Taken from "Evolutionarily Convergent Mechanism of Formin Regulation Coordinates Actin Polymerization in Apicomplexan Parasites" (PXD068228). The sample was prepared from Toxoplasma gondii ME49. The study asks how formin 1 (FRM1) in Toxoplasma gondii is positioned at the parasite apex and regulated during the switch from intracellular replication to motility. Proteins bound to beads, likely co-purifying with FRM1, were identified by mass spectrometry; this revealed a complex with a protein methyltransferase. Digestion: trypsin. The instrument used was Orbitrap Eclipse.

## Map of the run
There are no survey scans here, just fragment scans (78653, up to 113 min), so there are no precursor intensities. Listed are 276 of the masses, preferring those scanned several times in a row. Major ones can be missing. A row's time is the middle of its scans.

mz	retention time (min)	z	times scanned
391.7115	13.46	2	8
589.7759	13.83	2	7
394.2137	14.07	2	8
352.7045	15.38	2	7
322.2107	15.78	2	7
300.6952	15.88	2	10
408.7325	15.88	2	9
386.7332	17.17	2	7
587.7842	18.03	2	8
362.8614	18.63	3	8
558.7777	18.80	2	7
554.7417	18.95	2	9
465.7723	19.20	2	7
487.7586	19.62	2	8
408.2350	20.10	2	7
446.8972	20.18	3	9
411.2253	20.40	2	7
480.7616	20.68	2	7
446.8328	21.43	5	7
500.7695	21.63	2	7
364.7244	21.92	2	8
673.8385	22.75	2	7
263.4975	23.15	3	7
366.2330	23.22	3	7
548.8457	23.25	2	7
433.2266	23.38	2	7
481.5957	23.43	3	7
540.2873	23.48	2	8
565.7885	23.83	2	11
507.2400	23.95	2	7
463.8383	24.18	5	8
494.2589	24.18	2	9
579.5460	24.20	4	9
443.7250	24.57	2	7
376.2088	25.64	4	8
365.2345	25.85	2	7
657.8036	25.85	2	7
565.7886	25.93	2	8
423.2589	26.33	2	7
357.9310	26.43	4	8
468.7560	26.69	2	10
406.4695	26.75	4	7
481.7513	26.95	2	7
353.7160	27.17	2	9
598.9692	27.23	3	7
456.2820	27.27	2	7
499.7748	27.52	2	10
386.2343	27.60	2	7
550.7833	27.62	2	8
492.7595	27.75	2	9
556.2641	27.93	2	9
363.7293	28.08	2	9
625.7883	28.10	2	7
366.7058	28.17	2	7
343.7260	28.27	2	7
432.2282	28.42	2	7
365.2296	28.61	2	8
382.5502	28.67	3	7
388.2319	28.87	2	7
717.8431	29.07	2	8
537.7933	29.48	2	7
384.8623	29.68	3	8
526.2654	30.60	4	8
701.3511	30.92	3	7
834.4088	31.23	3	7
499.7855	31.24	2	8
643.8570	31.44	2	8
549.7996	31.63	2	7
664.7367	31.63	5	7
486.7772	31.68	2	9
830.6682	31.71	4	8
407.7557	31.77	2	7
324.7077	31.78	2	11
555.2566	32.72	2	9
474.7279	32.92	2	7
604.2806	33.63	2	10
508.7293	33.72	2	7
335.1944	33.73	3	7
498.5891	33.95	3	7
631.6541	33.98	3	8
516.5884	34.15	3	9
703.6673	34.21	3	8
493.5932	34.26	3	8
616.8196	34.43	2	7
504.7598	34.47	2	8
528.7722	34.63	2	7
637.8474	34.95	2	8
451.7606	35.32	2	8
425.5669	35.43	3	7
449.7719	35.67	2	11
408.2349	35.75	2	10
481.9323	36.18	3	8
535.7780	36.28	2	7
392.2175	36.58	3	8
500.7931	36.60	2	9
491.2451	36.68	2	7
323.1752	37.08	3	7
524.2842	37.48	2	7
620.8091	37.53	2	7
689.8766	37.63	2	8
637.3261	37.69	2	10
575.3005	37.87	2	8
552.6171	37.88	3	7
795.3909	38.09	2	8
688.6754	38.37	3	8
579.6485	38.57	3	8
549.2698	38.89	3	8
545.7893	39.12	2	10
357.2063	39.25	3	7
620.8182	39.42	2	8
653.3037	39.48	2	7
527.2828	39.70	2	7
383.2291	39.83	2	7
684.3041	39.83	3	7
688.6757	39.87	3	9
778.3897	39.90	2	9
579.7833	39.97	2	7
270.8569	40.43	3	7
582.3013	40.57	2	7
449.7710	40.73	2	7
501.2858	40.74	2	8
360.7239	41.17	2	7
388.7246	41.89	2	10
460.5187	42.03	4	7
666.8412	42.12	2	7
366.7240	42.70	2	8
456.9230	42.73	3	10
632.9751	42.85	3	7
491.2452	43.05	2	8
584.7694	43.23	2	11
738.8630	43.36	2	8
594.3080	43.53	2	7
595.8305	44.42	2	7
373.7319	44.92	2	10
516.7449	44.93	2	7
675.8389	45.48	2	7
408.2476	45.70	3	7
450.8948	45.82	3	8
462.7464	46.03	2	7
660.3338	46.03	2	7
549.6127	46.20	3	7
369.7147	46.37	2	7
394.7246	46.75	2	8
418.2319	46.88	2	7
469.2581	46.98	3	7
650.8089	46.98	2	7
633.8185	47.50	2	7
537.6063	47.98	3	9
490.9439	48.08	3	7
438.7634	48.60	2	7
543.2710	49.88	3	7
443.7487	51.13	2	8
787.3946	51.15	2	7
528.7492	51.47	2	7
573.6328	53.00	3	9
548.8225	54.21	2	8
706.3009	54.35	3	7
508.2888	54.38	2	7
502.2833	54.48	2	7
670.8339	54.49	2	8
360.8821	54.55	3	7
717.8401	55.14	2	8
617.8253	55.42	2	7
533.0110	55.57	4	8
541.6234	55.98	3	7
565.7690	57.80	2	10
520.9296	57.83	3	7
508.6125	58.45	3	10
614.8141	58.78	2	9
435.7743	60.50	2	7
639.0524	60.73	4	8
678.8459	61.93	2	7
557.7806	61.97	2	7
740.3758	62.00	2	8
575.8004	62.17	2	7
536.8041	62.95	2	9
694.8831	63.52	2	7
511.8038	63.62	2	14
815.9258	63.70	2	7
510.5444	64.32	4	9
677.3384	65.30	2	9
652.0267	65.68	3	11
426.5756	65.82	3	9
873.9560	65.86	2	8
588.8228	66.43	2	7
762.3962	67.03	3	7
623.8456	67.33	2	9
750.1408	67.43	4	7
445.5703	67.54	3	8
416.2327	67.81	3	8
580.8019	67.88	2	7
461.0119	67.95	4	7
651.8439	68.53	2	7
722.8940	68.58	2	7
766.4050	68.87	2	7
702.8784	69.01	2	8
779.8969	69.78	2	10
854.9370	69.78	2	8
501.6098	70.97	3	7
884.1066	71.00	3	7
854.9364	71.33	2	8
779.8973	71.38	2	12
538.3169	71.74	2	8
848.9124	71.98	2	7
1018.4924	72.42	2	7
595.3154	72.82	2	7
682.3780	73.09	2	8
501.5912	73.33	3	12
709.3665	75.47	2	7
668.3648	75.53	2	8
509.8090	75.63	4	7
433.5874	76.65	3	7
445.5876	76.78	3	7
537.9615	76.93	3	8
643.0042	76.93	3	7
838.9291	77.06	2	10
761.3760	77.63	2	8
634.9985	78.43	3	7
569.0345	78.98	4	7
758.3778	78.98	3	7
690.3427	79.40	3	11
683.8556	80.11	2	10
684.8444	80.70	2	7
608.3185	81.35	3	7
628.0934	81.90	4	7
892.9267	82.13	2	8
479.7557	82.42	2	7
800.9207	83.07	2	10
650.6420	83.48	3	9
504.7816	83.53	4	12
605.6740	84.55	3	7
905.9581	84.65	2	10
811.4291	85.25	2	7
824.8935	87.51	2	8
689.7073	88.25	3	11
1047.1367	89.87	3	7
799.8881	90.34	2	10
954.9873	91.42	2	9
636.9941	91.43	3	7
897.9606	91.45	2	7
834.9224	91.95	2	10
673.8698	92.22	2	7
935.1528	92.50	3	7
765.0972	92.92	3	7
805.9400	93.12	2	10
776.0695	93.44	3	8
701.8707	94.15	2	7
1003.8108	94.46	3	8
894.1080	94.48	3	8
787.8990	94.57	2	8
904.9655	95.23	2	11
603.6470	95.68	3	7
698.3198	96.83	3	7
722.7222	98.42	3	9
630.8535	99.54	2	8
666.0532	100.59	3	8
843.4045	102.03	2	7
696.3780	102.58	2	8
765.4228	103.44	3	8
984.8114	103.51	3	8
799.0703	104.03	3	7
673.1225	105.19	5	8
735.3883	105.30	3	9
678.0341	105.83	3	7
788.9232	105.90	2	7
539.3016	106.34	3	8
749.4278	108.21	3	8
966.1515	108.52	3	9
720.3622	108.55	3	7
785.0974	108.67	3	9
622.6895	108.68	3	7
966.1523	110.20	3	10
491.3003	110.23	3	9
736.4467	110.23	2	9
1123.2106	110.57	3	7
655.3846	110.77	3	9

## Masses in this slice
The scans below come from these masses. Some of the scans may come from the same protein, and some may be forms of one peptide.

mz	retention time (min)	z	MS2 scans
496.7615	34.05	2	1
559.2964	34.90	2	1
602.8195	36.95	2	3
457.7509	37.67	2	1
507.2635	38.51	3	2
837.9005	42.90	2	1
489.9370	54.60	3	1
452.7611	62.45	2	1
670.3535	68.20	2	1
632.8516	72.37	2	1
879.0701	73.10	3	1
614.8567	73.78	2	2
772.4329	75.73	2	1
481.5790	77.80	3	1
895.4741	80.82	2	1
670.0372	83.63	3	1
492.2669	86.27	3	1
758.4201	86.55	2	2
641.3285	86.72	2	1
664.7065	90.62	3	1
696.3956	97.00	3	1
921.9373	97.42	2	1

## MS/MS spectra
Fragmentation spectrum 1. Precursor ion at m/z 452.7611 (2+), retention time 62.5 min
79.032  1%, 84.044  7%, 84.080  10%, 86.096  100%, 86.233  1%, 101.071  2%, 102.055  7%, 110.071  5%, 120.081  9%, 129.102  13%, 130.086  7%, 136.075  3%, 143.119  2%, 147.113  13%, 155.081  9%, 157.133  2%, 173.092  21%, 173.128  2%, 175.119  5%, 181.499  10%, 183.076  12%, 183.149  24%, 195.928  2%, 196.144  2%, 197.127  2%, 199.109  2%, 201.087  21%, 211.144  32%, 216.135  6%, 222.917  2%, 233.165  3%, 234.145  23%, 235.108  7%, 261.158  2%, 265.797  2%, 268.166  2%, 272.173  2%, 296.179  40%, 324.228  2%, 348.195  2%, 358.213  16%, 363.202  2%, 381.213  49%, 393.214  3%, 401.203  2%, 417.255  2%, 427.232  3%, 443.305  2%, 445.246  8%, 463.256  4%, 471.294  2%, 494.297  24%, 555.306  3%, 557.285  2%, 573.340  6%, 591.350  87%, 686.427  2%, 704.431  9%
Candidates, best first:
1) EALPLFSK, high, 99%
From: XRN 5'-3' exonuclease N-terminus protein (TGME49_242830, A0A125YXQ5)
Peaks accounted for:
* 84.04 = imm. E-H2O
* 84.08 = imm. K-NH3
* 86.10 = imm. L/I
* 102.06 = a1+
* 120.08 = imm. F
* 129.10 = y1-H2O+
* 130.09 = y1-NH3+
* 147.11 = y1+
* 173.09 = a2+
* 183.08 = b2-H2O+
* 183.15 = internal-LP-CO
* 201.09 = b2+
* 211.14 = internal-LP
* 216.14 = y2-H2O+
* 233.17 = internal-LF-CO
* 234.15 = y2+
* 235.11 = internal-FS
* 261.16 = internal-LF
* 296.18 = y5++
* 324.23 = internal-LPL
* 358.21 = internal-PLF
* 363.20 = y3-H2O+
* 381.21 = y3+
* 393.21 = b4-H2O+
* 445.25 = internal-PLFS
* 471.29 = internal-LPLF
* 494.30 = y4+
* 573.34 = y5-H2O+
* 591.35 = y5+
* 686.43 = y6-H2O+
* 704.43 = y6+

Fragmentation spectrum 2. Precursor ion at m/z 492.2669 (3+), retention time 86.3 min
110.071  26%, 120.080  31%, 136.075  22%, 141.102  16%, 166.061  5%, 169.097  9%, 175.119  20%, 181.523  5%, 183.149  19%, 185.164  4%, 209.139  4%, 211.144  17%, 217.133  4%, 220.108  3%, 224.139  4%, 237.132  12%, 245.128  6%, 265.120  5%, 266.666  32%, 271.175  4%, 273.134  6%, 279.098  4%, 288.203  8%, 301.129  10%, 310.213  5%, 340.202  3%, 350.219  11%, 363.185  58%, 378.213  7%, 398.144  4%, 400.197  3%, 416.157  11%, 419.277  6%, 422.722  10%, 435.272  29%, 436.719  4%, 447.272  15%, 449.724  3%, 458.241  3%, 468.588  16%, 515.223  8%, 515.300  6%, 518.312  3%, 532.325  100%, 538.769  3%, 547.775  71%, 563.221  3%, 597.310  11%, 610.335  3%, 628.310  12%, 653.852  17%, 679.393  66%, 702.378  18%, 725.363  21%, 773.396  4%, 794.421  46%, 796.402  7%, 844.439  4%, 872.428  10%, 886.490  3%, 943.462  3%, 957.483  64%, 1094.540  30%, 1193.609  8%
Candidates, best first:
1) APLVHYDFPFLR, high, 99%
From: XRN 5'-3' exonuclease N-terminus protein (TGME49_242830, A0A125YXQ5)
Peaks accounted for:
* 110.07 = imm. H
* 120.08 = imm. F
* 136.08 = imm. Y
* 141.10 = a2+
* 169.10 = b2+
* 175.12 = y1+
* 183.15 = internal-PL-CO
* 211.14 = internal-PL
* 217.13 = internal-FP-CO
* 245.13 = internal-FP
* 266.67 = y4++
* 271.18 = y2-NH3+
* 273.13 = internal-HY-CO
* 279.10 = internal-YD
* 288.20 = y2+
* 301.13 = internal-HY
* 310.21 = internal-PLV
* 340.20 = y5++
* 350.22 = internal-LVH
* 400.20 = internal-VHY
* 416.16 = internal-HYD
* 435.27 = y3+
* 447.27 = internal-PLVH
* 468.59 = y11+++
* 515.22 = internal-VHYD
* 515.30 = y4-NH3+
* 518.31 = b5+
* 532.33 = y4+
* 538.77 = y8-H2O++
* 547.78 = y8++
* 563.22 = internal-HYDF
* 597.31 = y9++
* 610.34 = internal-PLVHY
* 653.85 = y10++
* 679.39 = y5+
* 702.38 = y11++
* 725.36 = internal-PLVHYD
* 794.42 = y6+
* 796.40 = b7+
* 943.46 = b8+
* 957.48 = y7+
* 1094.54 = y8+
* 1193.61 = y9+

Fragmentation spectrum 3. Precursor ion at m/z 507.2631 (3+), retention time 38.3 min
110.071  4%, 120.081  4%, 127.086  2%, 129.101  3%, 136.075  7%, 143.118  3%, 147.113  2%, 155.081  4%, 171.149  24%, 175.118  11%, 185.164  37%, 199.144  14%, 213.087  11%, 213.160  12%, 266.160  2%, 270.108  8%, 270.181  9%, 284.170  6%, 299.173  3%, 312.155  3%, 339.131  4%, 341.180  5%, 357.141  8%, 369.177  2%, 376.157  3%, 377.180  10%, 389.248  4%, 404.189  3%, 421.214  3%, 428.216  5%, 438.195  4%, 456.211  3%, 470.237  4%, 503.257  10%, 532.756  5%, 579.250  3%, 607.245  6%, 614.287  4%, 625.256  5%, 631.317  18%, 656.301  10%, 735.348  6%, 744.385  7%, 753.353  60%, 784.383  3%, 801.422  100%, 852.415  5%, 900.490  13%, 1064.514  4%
Candidates, best first:
1) VVLSGPDVPGEGEHK, high, 99%
From: XRN 5'-3' exonuclease N-terminus protein (TGME49_242830, A0A125YXQ5)
Peaks accounted for:
* 110.07 = imm. H
* 129.10 = y1-H2O+
* 147.11 = y1+
* 171.15 = a2+
* 199.14 = b2+
* 266.16 = y2-H2O+
* 270.11 = internal-GPD
* 284.17 = y2+
* 312.16 = internal-PDV
* 357.14 = internal-SGPD
* 369.18 = internal-GPDV
* 377.18 = y7++
* 470.24 = y4+
* 532.76 = y10++
* 607.25 = internal-PGEGEH
* 656.30 = y6+
* 735.35 = y7-H2O+
* 753.35 = y7+
* 852.42 = y8+
* 1064.51 = y10+
Probable second peptide in the scan: IVGLQVNDR (2+, m/z 507.29): y1+ 175.12, b2+ 213.16, b3+ 270.18, y3+ 404.19, y4+ 503.26, y5+ 631.32, y7+ 801.42, y8+ 900.49

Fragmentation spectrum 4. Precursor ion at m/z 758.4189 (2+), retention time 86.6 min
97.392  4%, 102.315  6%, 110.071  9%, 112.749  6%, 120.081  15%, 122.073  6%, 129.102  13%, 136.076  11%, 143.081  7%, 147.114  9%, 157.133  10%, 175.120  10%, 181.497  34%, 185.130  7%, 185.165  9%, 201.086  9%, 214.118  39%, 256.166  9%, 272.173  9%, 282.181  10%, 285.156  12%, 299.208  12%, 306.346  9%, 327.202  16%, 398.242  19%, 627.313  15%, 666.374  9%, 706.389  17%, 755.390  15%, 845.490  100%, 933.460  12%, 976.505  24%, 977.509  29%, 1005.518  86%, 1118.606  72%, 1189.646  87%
Candidates, best first:
1) AAAIALC(cam)PSLLYPR, high, 99%
From: XRN 5'-3' exonuclease N-terminus protein (TGME49_242830, A0A125YXQ5)
Peaks accounted for:
* 136.08 = imm. Y
* 143.08 = b2+
* 157.13 = internal-AI-CO
* 175.12 = y1+
* 185.13 = internal-AI
* 214.12 = b3+
* 256.17 = internal-AAI
* 272.17 = y2+
* 299.21 = a4+
* 327.20 = b4+
* 398.24 = b5+
* 845.49 = y7+
* 1005.52 = y8+
* 1118.61 = y9+
* 1189.65 = y10+

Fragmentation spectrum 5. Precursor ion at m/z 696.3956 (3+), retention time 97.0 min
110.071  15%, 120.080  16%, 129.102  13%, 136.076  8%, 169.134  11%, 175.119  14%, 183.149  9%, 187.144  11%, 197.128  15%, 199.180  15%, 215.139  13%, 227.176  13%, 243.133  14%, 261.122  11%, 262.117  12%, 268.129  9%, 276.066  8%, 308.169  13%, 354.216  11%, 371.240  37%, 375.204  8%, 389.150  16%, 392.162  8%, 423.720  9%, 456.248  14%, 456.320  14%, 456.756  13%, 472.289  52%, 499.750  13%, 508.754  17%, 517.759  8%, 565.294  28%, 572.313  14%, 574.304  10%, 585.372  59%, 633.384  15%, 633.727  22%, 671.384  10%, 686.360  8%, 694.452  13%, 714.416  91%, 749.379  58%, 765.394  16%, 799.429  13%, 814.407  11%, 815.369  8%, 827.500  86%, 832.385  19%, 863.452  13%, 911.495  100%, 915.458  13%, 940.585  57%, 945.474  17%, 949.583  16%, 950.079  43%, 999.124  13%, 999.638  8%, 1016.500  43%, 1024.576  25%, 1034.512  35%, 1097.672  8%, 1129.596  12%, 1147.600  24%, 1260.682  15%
Candidates, best first:
1) VAHPAC(cam)LPSTILLELTPVR, high, 99%
From: XRN 5'-3' exonuclease N-terminus protein (TGME49_242830, A0A125YXQ5)
Peaks accounted for:
* 110.07 = imm. H
* 169.13 = internal-PV-CO
* 175.12 = y1+
* 187.14 = internal-TI-CO
* 197.13 = internal-PV
* 199.18 = internal-IL-CO
* 215.14 = internal-TI
* 227.18 = internal-IL
* 243.13 = internal-LE
* 308.17 = b3+
* 354.22 = y3-NH3+
* 371.24 = y3+
* 423.72 = b8++
* 472.29 = y4+
* 508.75 = b10-H2O++
* 517.76 = b10++
* 565.29 = b11-H2O++
* 574.30 = b11++
* 585.37 = y5+
* 714.42 = y6+
* 749.38 = b7+
* 827.50 = y7+
* 915.46 = b9-H2O+
* 940.59 = y8+
* 1016.50 = b10-H2O+
* 1034.51 = b10+
* 1147.60 = b11+
* 1260.68 = b12+

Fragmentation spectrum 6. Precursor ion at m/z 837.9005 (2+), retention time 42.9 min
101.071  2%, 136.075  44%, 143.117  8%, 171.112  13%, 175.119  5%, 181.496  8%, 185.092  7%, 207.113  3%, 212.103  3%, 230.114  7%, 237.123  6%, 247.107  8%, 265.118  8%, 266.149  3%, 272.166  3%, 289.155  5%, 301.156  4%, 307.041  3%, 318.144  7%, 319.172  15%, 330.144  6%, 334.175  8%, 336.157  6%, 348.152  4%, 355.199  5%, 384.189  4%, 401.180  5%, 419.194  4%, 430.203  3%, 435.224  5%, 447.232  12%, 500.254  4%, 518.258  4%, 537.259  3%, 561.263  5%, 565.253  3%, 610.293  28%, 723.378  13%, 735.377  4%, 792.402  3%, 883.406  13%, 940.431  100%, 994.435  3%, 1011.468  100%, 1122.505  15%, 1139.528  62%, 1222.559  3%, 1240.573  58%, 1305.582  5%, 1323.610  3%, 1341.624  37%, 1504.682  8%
Candidates, best first:
1) VAYTTQAGC(cam)IYQGSR, high, 99%
From: XRN 5'-3' exonuclease N-terminus protein (TGME49_242830, A0A125YXQ5)
Peaks accounted for:
* 101.07 = imm. Q
* 136.08 = imm. Y
* 143.12 = a2+
* 171.11 = b2+
* 175.12 = y1+
* 212.10 = internal-TQ-H2O
* 230.11 = internal-TQ
* 237.12 = internal-YT-CO
* 247.11 = internal-YT-H2O
* 265.12 = internal-YT
* 318.14 = internal-AYT-H2O
* 319.17 = y3+
* 334.18 = b3+
* 336.16 = internal-AYT
* 430.20 = y4-NH3+
* 435.22 = b4+
* 447.23 = y4+
* 518.26 = b5-H2O+
* 561.26 = y10-H2O++
* 610.29 = y5+
* 723.38 = y6+
* 883.41 = y7+
* 940.43 = y8+
* 994.44 = y9-NH3+
* 1011.47 = y9+
* 1122.51 = y10-NH3+
* 1139.53 = y10+
* 1222.56 = y11-H2O+
* 1240.57 = y11+
* 1323.61 = y12-H2O+
* 1341.62 = y12+
* 1504.68 = y13+

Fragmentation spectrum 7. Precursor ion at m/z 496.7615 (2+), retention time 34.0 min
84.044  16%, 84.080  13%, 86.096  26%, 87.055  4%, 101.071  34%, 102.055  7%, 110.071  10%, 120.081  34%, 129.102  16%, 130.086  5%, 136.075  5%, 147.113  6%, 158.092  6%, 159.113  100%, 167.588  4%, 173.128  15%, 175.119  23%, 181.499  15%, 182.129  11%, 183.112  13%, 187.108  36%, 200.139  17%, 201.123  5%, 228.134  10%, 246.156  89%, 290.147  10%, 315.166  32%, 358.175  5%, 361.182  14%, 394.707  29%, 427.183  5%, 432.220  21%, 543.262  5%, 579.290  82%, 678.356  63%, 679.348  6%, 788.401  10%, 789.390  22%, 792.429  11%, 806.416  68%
Candidates, best first:
1) SVQVFADAR, high, 99%
From: XRN 5'-3' exonuclease N-terminus protein (TGME49_242830, A0A125YXQ5)
Peaks accounted for:
* 84.04 = imm. Q-NH3
* 101.07 = imm. Q
* 120.08 = imm. F
* 158.09 = y1-NH3+
* 159.11 = a2+
* 175.12 = y1+
* 187.11 = b2+
* 200.14 = internal-VQ-CO
* 228.13 = internal-VQ
* 246.16 = y2+
* 290.15 = y5++
* 315.17 = b3+
* 361.18 = y3+
* 394.71 = y7-H2O++
* 432.22 = y4+
* 579.29 = y5+
* 678.36 = y6+
* 788.40 = y7-H2O+
* 789.39 = y7-NH3+
* 806.42 = y7+

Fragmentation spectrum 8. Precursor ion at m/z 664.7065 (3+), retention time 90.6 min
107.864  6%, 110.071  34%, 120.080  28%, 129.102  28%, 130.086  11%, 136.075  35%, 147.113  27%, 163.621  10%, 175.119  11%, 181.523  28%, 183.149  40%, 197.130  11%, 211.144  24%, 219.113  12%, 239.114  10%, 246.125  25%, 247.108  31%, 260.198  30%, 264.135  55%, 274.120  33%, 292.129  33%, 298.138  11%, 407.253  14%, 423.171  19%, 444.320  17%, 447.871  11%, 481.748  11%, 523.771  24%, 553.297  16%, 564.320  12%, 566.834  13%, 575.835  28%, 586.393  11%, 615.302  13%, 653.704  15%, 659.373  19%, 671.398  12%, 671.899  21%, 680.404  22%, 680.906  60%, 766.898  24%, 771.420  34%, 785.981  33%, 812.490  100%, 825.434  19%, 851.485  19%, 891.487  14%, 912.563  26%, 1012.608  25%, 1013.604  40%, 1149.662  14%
Candidates, best first:
1) QYMPLPLHTVPEAAALLK, high, 99%
From: XRN 5'-3' exonuclease N-terminus protein (TGME49_242830, A0A125YXQ5)
Peaks accounted for:
* 110.07 = imm. H
* 129.10 = y1-H2O+
* 130.09 = y1-NH3+
* 136.08 = imm. Y
* 147.11 = y1+
* 183.15 = internal-PL-CO
* 197.13 = internal-VP
* 211.14 = internal-PL
* 239.11 = internal-HT
* 260.20 = y2+
* 264.14 = a2+
* 274.12 = b2-H2O+
* 292.13 = b2+
* 298.14 = internal-PEA
* 423.17 = b3+
* 444.32 = y4+
* 481.75 = b8-H2O++
* 553.30 = internal-PEAAAL
* 586.39 = y6+
* 615.30 = b5-H2O+
* 671.40 = y13-H2O++
* 680.40 = y13++
* 812.49 = y8+
* 825.43 = b7-H2O+
* 1012.61 = y10+
* 1149.66 = y11+

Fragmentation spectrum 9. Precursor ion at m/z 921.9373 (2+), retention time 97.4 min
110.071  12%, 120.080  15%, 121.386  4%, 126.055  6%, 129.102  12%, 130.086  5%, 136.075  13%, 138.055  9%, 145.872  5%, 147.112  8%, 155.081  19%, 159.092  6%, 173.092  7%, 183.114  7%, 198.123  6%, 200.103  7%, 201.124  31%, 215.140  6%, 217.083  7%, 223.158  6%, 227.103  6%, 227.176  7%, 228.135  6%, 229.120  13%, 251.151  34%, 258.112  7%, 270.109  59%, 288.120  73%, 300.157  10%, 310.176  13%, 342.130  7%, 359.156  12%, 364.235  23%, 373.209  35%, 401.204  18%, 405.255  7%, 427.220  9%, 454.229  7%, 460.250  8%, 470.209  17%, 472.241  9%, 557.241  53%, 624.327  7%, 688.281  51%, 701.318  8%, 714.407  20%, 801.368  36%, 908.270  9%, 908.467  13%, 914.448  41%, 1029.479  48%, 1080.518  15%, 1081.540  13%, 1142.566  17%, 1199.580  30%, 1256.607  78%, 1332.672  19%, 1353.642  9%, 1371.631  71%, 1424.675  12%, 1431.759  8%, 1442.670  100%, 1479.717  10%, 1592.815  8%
Candidates, best first:
1) ATDIADGGLDLLMSC(cam)YK, high, 99%
From: XRN 5'-3' exonuclease N-terminus protein (TGME49_242830, A0A125YXQ5)
Peaks accounted for:
* 129.10 = y1-H2O+
* 130.09 = y1-NH3+
* 136.08 = imm. Y
* 147.11 = y1+
* 155.08 = b2-H2O+
* 173.09 = b2+
* 201.12 = internal-DI-CO
* 217.08 = internal-TD
* 227.18 = internal-LL
* 228.14 = internal-GGL
* 229.12 = internal-DI
* 270.11 = b3-H2O+
* 288.12 = b3+
* 300.16 = internal-DIA
* 310.18 = y2+
* 373.21 = a4+
* 401.20 = b4+
* 454.23 = b5-H2O+
* 470.21 = y3+
* 472.24 = b5+
* 557.24 = y4+
* 688.28 = y5+
* 701.32 = b8+
* 801.37 = y6+
* 914.45 = y7+
* 1029.48 = y8+
* 1142.57 = y9+
* 1199.58 = y10+
* 1256.61 = y11+
* 1371.63 = y12+
* 1424.68 = y13-H2O+
* 1442.67 = y13+

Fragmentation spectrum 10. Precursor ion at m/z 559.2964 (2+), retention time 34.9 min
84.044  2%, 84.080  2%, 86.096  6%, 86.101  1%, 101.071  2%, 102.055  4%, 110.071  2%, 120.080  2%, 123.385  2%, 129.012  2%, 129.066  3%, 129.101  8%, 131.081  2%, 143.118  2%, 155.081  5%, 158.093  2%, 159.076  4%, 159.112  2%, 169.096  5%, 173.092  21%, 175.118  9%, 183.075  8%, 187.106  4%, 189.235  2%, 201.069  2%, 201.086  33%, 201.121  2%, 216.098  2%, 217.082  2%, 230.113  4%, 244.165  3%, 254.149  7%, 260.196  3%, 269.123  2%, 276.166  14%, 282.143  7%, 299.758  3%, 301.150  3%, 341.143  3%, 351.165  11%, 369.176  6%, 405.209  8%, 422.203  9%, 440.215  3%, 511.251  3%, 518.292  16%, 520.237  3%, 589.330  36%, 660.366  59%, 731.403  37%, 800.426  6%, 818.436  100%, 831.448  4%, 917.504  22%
Candidates, best first:
1) EAVSAAALETR, high, 99%
From: XRN 5'-3' exonuclease N-terminus protein (TGME49_242830, A0A125YXQ5)
Peaks accounted for:
* 84.04 = imm. E-H2O
* 86.10 = imm. L/I
* 102.06 = a1+
* 131.08 = internal-SA-CO
* 158.09 = y1-NH3+
* 159.08 = internal-SA
* 159.11 = internal-VS-CO
* 169.10 = internal-VS-H2O
* 173.09 = a2+
* 175.12 = y1+
* 183.08 = b2-H2O+
* 187.11 = internal-VS
* 201.09 = b2+
* 230.11 = internal-SAA
* 276.17 = y2+
* 282.14 = b3-H2O+
* 301.15 = internal-SAAA
* 369.18 = b4-H2O+
* 405.21 = y3+
* 440.22 = b5-H2O+
* 511.25 = b6-H2O+
* 518.29 = y4+
* 589.33 = y5+
* 660.37 = y6+
* 731.40 = y7+
* 800.43 = y8-H2O+
* 818.44 = y8+
* 917.50 = y9+

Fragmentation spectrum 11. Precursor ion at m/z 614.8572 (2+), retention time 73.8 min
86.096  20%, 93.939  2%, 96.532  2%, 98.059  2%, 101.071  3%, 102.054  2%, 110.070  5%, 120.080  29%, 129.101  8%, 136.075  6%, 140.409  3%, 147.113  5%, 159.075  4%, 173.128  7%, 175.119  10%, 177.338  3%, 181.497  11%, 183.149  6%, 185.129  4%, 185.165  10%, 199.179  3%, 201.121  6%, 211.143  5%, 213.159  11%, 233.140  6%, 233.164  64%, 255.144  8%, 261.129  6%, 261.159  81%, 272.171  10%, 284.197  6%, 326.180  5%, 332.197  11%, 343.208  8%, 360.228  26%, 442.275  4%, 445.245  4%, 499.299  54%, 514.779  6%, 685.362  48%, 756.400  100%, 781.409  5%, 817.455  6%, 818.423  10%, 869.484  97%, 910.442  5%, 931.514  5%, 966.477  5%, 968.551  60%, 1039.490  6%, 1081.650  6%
Candidates, best first:
1) FLVLAADGVAPR, high, 99%
From: XRN 5'-3' exonuclease N-terminus protein (TGME49_242830, A0A125YXQ5)
Peaks accounted for:
* 86.10 = imm. L/I
* 120.08 = imm. F
* 175.12 = y1+
* 185.13 = internal-LA
* 185.17 = internal-LV-CO
* 213.16 = internal-LV
* 233.16 = a2+
* 255.14 = y2-NH3+
* 261.16 = b2+
* 272.17 = y2+
* 284.20 = internal-VLA
* 326.18 = y3-NH3+
* 343.21 = y3+
* 360.23 = b3+
* 442.28 = y4+
* 499.30 = y5+
* 685.36 = y7+
* 756.40 = y8+
* 869.48 = y9+
* 968.55 = y10+

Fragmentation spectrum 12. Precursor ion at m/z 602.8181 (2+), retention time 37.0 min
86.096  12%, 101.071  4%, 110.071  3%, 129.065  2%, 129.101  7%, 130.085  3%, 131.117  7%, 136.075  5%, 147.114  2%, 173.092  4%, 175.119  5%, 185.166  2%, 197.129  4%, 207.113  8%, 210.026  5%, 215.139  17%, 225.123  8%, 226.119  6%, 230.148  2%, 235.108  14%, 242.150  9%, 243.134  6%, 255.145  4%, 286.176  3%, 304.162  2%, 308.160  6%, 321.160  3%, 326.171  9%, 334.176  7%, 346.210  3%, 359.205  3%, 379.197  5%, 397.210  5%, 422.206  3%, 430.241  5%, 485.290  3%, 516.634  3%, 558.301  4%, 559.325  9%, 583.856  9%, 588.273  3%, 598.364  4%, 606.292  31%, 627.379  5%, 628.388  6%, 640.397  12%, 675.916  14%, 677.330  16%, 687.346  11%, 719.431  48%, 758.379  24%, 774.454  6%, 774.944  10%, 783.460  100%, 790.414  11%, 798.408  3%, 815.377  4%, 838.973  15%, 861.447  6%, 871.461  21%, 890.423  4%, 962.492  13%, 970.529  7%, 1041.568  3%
Candidates, best first:
1) YAVLAEQAPSR, high, 99%
From: XRN 5'-3' exonuclease N-terminus protein (TGME49_242830, A0A125YXQ5)
Peaks accounted for:
* 86.10 = imm. L/I
* 101.07 = imm. Q
* 136.08 = imm. Y
* 175.12 = y1+
* 207.11 = a2+
* 235.11 = b2+
* 334.18 = b3+
* 359.21 = y3+
* 430.24 = y4+
* 558.30 = y5+
* 687.35 = y6+
* 758.38 = y7+
* 871.46 = y8+
* 970.53 = y9+
* 1041.57 = y10+

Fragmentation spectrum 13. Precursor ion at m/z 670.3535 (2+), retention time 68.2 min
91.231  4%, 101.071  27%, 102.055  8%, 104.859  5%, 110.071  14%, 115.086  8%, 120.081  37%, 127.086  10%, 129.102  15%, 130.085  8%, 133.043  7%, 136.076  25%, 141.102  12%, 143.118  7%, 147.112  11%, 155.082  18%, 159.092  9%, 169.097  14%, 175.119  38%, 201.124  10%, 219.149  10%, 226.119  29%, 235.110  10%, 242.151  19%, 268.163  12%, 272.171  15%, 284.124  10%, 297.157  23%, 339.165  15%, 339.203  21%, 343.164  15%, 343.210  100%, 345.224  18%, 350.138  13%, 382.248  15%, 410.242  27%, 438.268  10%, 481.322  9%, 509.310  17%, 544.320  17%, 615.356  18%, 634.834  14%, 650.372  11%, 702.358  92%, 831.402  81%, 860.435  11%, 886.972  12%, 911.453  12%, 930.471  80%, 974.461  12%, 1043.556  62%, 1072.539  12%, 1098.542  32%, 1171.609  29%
Candidates, best first:
1) APQLVEPFDPAR, high, 99%
From: XRN 5'-3' exonuclease N-terminus protein (TGME49_242830, A0A125YXQ5)
Peaks accounted for:
* 101.07 = imm. Q
* 102.06 = imm. E
* 120.08 = imm. F
* 141.10 = a2+
* 169.10 = b2+
* 175.12 = y1+
* 226.12 = internal-PQ
* 242.15 = internal-QL
* 284.12 = internal-DPA
* 297.16 = b3+
* 339.20 = internal-PQL
* 343.21 = y3+
* 382.25 = a4+
* 410.24 = b4+
* 509.31 = b5+
* 634.83 = y11++
* 702.36 = y6+
* 831.40 = y7+
* 930.47 = y8+
* 1043.56 = y9+
* 1171.61 = y10+
Probable second peptide in the scan: VENLYEGPMDDEAAQGIR (3+, m/z 669.64): b3+ 343.16, y3+ 345.22, y5+ 544.32, y6+ 615.36, y9+ 974.46

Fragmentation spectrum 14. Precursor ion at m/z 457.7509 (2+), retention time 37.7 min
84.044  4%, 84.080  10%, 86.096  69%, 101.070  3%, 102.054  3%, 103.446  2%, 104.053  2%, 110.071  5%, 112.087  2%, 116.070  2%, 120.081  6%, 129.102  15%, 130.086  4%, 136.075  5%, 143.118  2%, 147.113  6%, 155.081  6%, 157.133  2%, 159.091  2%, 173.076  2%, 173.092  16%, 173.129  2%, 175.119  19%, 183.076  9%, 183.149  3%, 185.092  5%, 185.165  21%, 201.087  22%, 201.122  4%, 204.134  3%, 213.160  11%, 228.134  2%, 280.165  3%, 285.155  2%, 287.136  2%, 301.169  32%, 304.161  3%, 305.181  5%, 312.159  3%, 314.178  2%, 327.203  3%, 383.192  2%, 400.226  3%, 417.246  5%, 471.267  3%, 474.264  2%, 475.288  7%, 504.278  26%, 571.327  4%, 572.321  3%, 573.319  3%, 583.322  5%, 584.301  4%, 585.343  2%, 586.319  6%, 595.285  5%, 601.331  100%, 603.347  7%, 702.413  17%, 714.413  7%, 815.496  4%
Candidates, best first:
1) EALPSIER, high, 99%
From: XRN 5'-3' exonuclease N-terminus protein (TGME49_242830, A0A125YXQ5)
Peaks accounted for:
* 84.04 = imm. E-H2O
* 86.10 = imm. L/I
* 102.05 = a1+
* 112.09 = imm. R-NH3
* 173.09 = a2+
* 173.13 = internal-SI-CO
* 175.12 = y1+
* 183.08 = b2-H2O+
* 185.09 = internal-PS
* 201.09 = b2+
* 201.12 = internal-SI
* 287.14 = y2-NH3+
* 301.17 = y5++
* 304.16 = y2+
* 417.25 = y3+
* 504.28 = y4+
* 583.32 = y5-H2O+
* 584.30 = y5-NH3+
* 601.33 = y5+
* 714.41 = y6+

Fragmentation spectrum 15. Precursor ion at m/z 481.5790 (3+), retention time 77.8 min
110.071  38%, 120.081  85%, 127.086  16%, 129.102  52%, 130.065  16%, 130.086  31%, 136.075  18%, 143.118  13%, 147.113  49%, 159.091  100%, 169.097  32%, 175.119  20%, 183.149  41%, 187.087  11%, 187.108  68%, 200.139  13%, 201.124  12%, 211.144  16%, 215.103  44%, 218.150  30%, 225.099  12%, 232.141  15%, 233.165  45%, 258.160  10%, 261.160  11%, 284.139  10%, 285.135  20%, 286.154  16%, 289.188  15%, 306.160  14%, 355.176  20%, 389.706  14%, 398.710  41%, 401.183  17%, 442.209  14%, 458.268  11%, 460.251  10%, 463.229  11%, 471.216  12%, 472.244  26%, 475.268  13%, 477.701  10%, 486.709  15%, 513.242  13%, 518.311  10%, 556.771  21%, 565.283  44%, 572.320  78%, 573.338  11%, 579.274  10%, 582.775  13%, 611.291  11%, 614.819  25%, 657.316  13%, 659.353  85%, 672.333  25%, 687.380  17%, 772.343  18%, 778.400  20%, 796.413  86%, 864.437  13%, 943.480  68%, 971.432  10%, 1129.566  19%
Candidates, best first:
1) VDVWFHSPWAAK, high, 99%
From: XRN 5'-3' exonuclease N-terminus protein (TGME49_242830, A0A125YXQ5)
Peaks accounted for:
* 110.07 = imm. H
* 120.08 = imm. F
* 129.10 = y1-H2O+
* 130.09 = y1-NH3+
* 147.11 = y1+
* 159.09 = imm. W
* 187.11 = a2+
* 200.14 = y2-H2O+
* 201.12 = y2-NH3+
* 215.10 = b2+
* 218.15 = y2+
* 225.10 = internal-HS
* 258.16 = internal-VW-CO
* 284.14 = internal-PW
* 285.14 = internal-FH
* 286.15 = internal-VW
* 289.19 = y3+
* 355.18 = internal-PWA
* 389.71 = y7-H2O++
* 398.71 = y7++
* 401.18 = internal-DVW
* 442.21 = internal-SPWA
* 471.22 = internal-WFH
* 472.24 = y8++
* 475.27 = y4+
* 556.77 = y9-NH3++
* 565.28 = y9++
* 572.32 = y5+
* 614.82 = y10++
* 659.35 = y6+
* 672.33 = y11++
* 778.40 = y7-H2O+
* 796.41 = y7+
* 943.48 = y8+
* 1129.57 = y9+

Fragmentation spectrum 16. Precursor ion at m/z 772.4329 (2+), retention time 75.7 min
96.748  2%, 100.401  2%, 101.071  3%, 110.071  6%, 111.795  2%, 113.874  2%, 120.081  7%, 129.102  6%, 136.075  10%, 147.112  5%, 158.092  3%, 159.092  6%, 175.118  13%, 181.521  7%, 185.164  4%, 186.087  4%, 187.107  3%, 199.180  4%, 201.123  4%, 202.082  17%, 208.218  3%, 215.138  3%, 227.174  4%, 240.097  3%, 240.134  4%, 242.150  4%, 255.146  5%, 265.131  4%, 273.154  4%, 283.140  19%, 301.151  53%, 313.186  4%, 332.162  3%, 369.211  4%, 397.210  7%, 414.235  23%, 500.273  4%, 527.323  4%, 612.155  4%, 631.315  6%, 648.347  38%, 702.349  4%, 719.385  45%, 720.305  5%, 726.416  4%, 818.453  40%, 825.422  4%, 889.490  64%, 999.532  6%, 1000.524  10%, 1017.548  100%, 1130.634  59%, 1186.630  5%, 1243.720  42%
Candidates, best first:
1) NSVLIQAVAPYAAAR, high, 99%
From: XRN 5'-3' exonuclease N-terminus protein (TGME49_242830, A0A125YXQ5)
Peaks accounted for:
* 101.07 = imm. Q
* 136.08 = imm. Y
* 158.09 = y1-NH3+
* 175.12 = y1+
* 187.11 = internal-SV
* 199.18 = internal-LI-CO
* 202.08 = b2+
* 227.17 = internal-LI
* 242.15 = internal-IQ
* 273.15 = a3+
* 283.14 = b3-H2O+
* 301.15 = b3+
* 313.19 = internal-IQA
* 332.16 = internal-APY
* 397.21 = b4-NH3+
* 414.24 = b4+
* 527.32 = b5+
* 631.32 = y6-NH3+
* 648.35 = y6+
* 719.39 = y7+
* 726.42 = b7+
* 818.45 = y8+
* 889.49 = y9+
* 1000.52 = y10-NH3+
* 1017.55 = y10+
* 1130.63 = y11+
* 1243.72 = y12+

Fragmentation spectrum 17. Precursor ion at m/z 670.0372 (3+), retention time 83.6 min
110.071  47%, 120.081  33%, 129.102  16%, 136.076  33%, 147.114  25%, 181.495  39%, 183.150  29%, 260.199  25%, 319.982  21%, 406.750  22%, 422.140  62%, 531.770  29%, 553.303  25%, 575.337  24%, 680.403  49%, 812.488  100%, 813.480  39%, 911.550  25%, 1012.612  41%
Relative to scan 8, the neutral mass is about 15.99 Da heavier. Shared peaks include scan 8's y1+, y2+, y8+, y10+ and y13++.
Candidates, best first:
1) QYM(ox)PLPLHTVPEAAALLK, fairly high, 90%
From: XRN 5'-3' exonuclease N-terminus protein (TGME49_242830, A0A125YXQ5)
Peaks accounted for:
* 110.07 = imm. H
* 129.10 = y1-H2O+
* 136.08 = imm. Y
* 147.11 = y1+
* 260.20 = y2+
* 406.75 = y8++
* 422.14 = b3-NH3+
* 553.30 = internal-PEAAAL
* 575.34 = y11++
* 680.40 = y13++
* 812.49 = y8+
* 911.55 = y9+
* 1012.61 = y10+

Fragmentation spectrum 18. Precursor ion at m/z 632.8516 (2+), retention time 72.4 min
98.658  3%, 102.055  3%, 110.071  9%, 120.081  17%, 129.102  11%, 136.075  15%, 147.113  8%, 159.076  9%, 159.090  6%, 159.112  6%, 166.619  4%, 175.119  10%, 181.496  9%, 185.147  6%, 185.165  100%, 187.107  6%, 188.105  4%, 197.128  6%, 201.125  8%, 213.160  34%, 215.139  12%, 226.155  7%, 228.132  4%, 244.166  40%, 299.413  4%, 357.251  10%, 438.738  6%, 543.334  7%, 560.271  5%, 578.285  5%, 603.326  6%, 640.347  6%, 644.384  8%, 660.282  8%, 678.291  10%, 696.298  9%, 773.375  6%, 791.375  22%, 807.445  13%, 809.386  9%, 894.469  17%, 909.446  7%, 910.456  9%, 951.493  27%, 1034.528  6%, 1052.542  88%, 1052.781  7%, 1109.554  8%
Candidates, best first:
1) LVTGSYTWLPK, high, 99%
From: XRN 5'-3' exonuclease N-terminus protein (TGME49_242830, A0A125YXQ5)
Peaks accounted for:
* 129.10 = y1-H2O+
* 136.08 = imm. Y
* 147.11 = y1+
* 159.08 = internal-TG
* 159.09 = imm. W
* 185.17 = a2+
* 201.13 = internal-VT
* 213.16 = b2+
* 226.16 = y2-H2O+
* 244.17 = y2+
* 357.25 = y3+
* 438.74 = y7-H2O++
* 543.33 = y4+
* 644.38 = y5+
* 807.45 = y6+
* 894.47 = y7+
* 951.49 = y8+
* 1034.53 = y9-H2O+
* 1052.54 = y9+

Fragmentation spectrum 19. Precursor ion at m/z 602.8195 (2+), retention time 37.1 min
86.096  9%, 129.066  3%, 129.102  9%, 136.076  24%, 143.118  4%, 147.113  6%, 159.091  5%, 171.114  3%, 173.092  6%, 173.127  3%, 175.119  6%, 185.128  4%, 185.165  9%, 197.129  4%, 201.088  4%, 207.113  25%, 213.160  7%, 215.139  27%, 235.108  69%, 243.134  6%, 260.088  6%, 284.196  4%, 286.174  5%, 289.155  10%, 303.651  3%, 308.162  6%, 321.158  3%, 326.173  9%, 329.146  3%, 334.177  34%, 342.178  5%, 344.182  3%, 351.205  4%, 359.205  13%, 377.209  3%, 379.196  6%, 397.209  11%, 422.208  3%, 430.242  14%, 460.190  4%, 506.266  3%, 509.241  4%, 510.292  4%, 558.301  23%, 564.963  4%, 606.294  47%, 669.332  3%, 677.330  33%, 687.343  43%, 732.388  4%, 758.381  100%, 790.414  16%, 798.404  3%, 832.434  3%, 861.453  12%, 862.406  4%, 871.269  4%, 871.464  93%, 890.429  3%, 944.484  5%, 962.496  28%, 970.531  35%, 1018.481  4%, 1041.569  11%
The same precursor as scan 12 and at about the same time. The peaks in common include that scan's y3+, y4+, y5+, y6+, y7+, y8+, y9+ and y10+.
Candidates, best first:
1) YAVLAEQAPSR, high, 99%
From: XRN 5'-3' exonuclease N-terminus protein (TGME49_242830, A0A125YXQ5)
Peaks accounted for:
* 86.10 = imm. L/I
* 136.08 = imm. Y
* 143.12 = internal-AV-CO
* 171.11 = internal-AV
* 173.09 = internal-AE-CO
* 175.12 = y1+
* 185.13 = internal-LA
* 185.17 = internal-VL-CO
* 201.09 = internal-AE
* 207.11 = a2+
* 213.16 = internal-VL
* 235.11 = b2+
* 284.20 = internal-AVL
* 329.15 = internal-AEQ
* 334.18 = b3+
* 342.18 = y3-NH3+
* 359.21 = y3+
* 430.24 = y4+
* 558.30 = y5+
* 669.33 = y6-H2O+
* 687.34 = y6+
* 758.38 = y7+
* 871.46 = y8+
* 970.53 = y9+
* 1041.57 = y10+

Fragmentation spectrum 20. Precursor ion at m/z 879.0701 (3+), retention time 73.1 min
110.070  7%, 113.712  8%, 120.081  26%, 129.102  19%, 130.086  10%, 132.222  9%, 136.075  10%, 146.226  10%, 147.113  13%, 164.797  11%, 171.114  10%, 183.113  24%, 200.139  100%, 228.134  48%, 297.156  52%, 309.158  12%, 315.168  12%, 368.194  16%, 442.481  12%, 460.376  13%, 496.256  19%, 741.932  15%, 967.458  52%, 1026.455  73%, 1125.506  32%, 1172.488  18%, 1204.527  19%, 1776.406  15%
Candidates, best first:
1) NLSAPTPGGHFDSNC(cam)ISPGTEFMAK, fairly high, 90%
From: XRN 5'-3' exonuclease N-terminus protein (TGME49_242830, A0A125YXQ5)
Peaks accounted for:
* 110.07 = imm. H
* 120.08 = imm. F
* 129.10 = y1-H2O+
* 130.09 = y1-NH3+
* 147.11 = y1+
* 200.14 = a2+
* 228.13 = b2+
* 297.16 = b3-H2O+
* 315.17 = b3+
* 368.19 = b4-H2O+
* 496.26 = y4+
* 967.46 = y9+
* 1026.46 = y19++
* 1125.51 = y21++

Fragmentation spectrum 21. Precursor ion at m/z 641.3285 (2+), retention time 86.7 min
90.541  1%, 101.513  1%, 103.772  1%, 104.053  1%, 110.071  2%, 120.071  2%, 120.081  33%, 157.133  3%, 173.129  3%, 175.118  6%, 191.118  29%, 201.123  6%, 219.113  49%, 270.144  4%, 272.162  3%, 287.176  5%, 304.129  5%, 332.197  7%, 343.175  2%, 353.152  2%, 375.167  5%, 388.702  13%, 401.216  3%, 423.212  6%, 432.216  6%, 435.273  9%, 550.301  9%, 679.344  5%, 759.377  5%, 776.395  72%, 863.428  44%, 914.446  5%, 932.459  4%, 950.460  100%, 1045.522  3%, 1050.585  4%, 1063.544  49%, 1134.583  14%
Candidates, best first:
1) FALSSPEDFLR, high, 99%
From: XRN 5'-3' exonuclease N-terminus protein (TGME49_242830, A0A125YXQ5)
Peaks accounted for:
* 120.08 = imm. F
* 173.13 = internal-LS-CO
* 175.12 = y1+
* 191.12 = a2+
* 201.12 = internal-LS
* 219.11 = b2+
* 272.16 = internal-ALS
* 332.20 = b3+
* 388.70 = y6++
* 401.22 = b4-H2O+
* 423.21 = y7-H2O++
* 432.22 = y7++
* 435.27 = y3+
* 550.30 = y4+
* 679.34 = y5+
* 776.40 = y6+
* 863.43 = y7+
* 950.46 = y8+
* 1063.54 = y9+
* 1134.58 = y10+

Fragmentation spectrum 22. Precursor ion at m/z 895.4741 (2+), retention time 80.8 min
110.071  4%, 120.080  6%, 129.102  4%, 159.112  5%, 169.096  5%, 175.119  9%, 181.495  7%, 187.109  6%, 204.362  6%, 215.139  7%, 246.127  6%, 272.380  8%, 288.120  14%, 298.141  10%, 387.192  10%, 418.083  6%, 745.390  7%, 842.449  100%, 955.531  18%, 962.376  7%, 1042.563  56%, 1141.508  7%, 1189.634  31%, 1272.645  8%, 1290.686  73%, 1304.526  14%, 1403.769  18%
Candidates, best first:
1) VSEAITFSLPGQQGLSR, high, 99%
From: XRN 5'-3' exonuclease N-terminus protein (TGME49_242830, A0A125YXQ5)
Peaks accounted for:
* 120.08 = imm. F
* 159.11 = a2+
* 169.10 = b2-H2O+
* 175.12 = y1+
* 187.11 = b2+
* 215.14 = internal-IT
* 288.12 = internal-SEA
* 298.14 = b3-H2O+
* 387.19 = b4+
* 745.39 = y7+
* 842.45 = y8+
* 955.53 = y9+
* 1042.56 = y10+
* 1189.63 = y11+
* 1290.69 = y12+
* 1403.77 = y13+

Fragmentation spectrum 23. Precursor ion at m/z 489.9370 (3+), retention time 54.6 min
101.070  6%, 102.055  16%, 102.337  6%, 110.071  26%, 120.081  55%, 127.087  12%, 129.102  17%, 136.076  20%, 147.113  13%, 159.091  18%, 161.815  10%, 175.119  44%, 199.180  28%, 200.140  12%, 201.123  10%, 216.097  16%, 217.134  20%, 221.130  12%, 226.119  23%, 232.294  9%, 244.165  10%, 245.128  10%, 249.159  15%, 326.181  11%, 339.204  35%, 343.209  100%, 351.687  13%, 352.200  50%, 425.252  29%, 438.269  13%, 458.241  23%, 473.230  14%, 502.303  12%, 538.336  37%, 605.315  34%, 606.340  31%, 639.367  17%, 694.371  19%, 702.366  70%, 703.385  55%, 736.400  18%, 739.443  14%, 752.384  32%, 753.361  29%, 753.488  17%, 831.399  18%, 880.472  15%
Compared with scan 13, this peptide measures about 128.10 Da heavier. The peaks in common include scan 13's y1+, y3+, y6+ and y7+. Moved by the same mass: scan 13's b3+ to 425.25 (b4+ here), b4+ to 538.34 (b5+ here).
Candidates, best first:
1) KAPQLVEPFDPAR, high, 99%
From: XRN 5'-3' exonuclease N-terminus protein (TGME49_242830, A0A125YXQ5)
Peaks accounted for:
* 101.07 = imm. Q
* 102.06 = imm. E
* 120.08 = imm. F
* 175.12 = y1+
* 200.14 = b2+
* 326.18 = y3-NH3+
* 339.20 = internal-PQL
* 343.21 = y3+
* 351.69 = y6++
* 425.25 = b4+
* 438.27 = internal-PQLV
* 458.24 = y4+
* 538.34 = b5+
* 605.32 = y5+
* 702.37 = y6+
* 831.40 = y7+

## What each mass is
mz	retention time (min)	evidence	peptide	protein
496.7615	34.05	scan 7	SVQVFADAR	XRN 5'-3' exonuclease N-terminus protein (A0A125YXQ5)
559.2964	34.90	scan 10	EAVSAAALETR	XRN 5'-3' exonuclease N-terminus protein (A0A125YXQ5)
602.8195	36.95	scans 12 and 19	YAVLAEQAPSR	XRN 5'-3' exonuclease N-terminus protein (A0A125YXQ5)
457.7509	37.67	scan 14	EALPSIER	XRN 5'-3' exonuclease N-terminus protein (A0A125YXQ5)
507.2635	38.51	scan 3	VVLSGPDVPGEGEHK	XRN 5'-3' exonuclease N-terminus protein (A0A125YXQ5)
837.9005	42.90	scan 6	VAYTTQAGC(cam)IYQGSR	XRN 5'-3' exonuclease N-terminus protein (A0A125YXQ5)
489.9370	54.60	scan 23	KAPQLVEPFDPAR	XRN 5'-3' exonuclease N-terminus protein (A0A125YXQ5)
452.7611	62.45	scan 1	EALPLFSK	XRN 5'-3' exonuclease N-terminus protein (A0A125YXQ5)
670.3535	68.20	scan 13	APQLVEPFDPAR	XRN 5'-3' exonuclease N-terminus protein (A0A125YXQ5)
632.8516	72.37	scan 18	LVTGSYTWLPK	XRN 5'-3' exonuclease N-terminus protein (A0A125YXQ5)
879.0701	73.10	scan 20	NLSAPTPGGHFDSNC(cam)ISPGTEFMAK	XRN 5'-3' exonuclease N-terminus protein (A0A125YXQ5)
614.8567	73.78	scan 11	FLVLAADGVAPR	XRN 5'-3' exonuclease N-terminus protein (A0A125YXQ5)
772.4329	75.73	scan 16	NSVLIQAVAPYAAAR	XRN 5'-3' exonuclease N-terminus protein (A0A125YXQ5)
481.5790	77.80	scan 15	VDVWFHSPWAAK	XRN 5'-3' exonuclease N-terminus protein (A0A125YXQ5)
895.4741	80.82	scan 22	VSEAITFSLPGQQGLSR	XRN 5'-3' exonuclease N-terminus protein (A0A125YXQ5)
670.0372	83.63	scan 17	QYM(ox)PLPLHTVPEAAALLK	XRN 5'-3' exonuclease N-terminus protein (A0A125YXQ5)
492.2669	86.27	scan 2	APLVHYDFPFLR	XRN 5'-3' exonuclease N-terminus protein (A0A125YXQ5)
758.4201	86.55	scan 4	AAAIALC(cam)PSLLYPR	XRN 5'-3' exonuclease N-terminus protein (A0A125YXQ5)
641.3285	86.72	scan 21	FALSSPEDFLR	XRN 5'-3' exonuclease N-terminus protein (A0A125YXQ5)
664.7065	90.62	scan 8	QYMPLPLHTVPEAAALLK	XRN 5'-3' exonuclease N-terminus protein (A0A125YXQ5)
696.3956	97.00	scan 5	VAHPAC(cam)LPSTILLELTPVR	XRN 5'-3' exonuclease N-terminus protein (A0A125YXQ5)
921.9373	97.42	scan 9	ATDIADGGLDLLMSC(cam)YK	XRN 5'-3' exonuclease N-terminus protein (A0A125YXQ5)

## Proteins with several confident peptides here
- Scans 1, 2, 3, 4, 5, 6, 7, 8, 9, 10, 11, 12, 13, 14, 15, 16, 17, 18, 19, 20, 21, 22 and 23: 21 peptides of XRN 5'-3' exonuclease N-terminus protein (TGME49_242830, A0A125YXQ5). These scans cover residues 79-90, 136-160, 184-198, 318-331, 357-373, 379-389, 619-626, 714-724, 837-851, 856-868, 876-887, 997-1024, 1026-1053, 1145-1156, 1175-1192, 1351-1369 and 1480-1494 of its 2042 residues.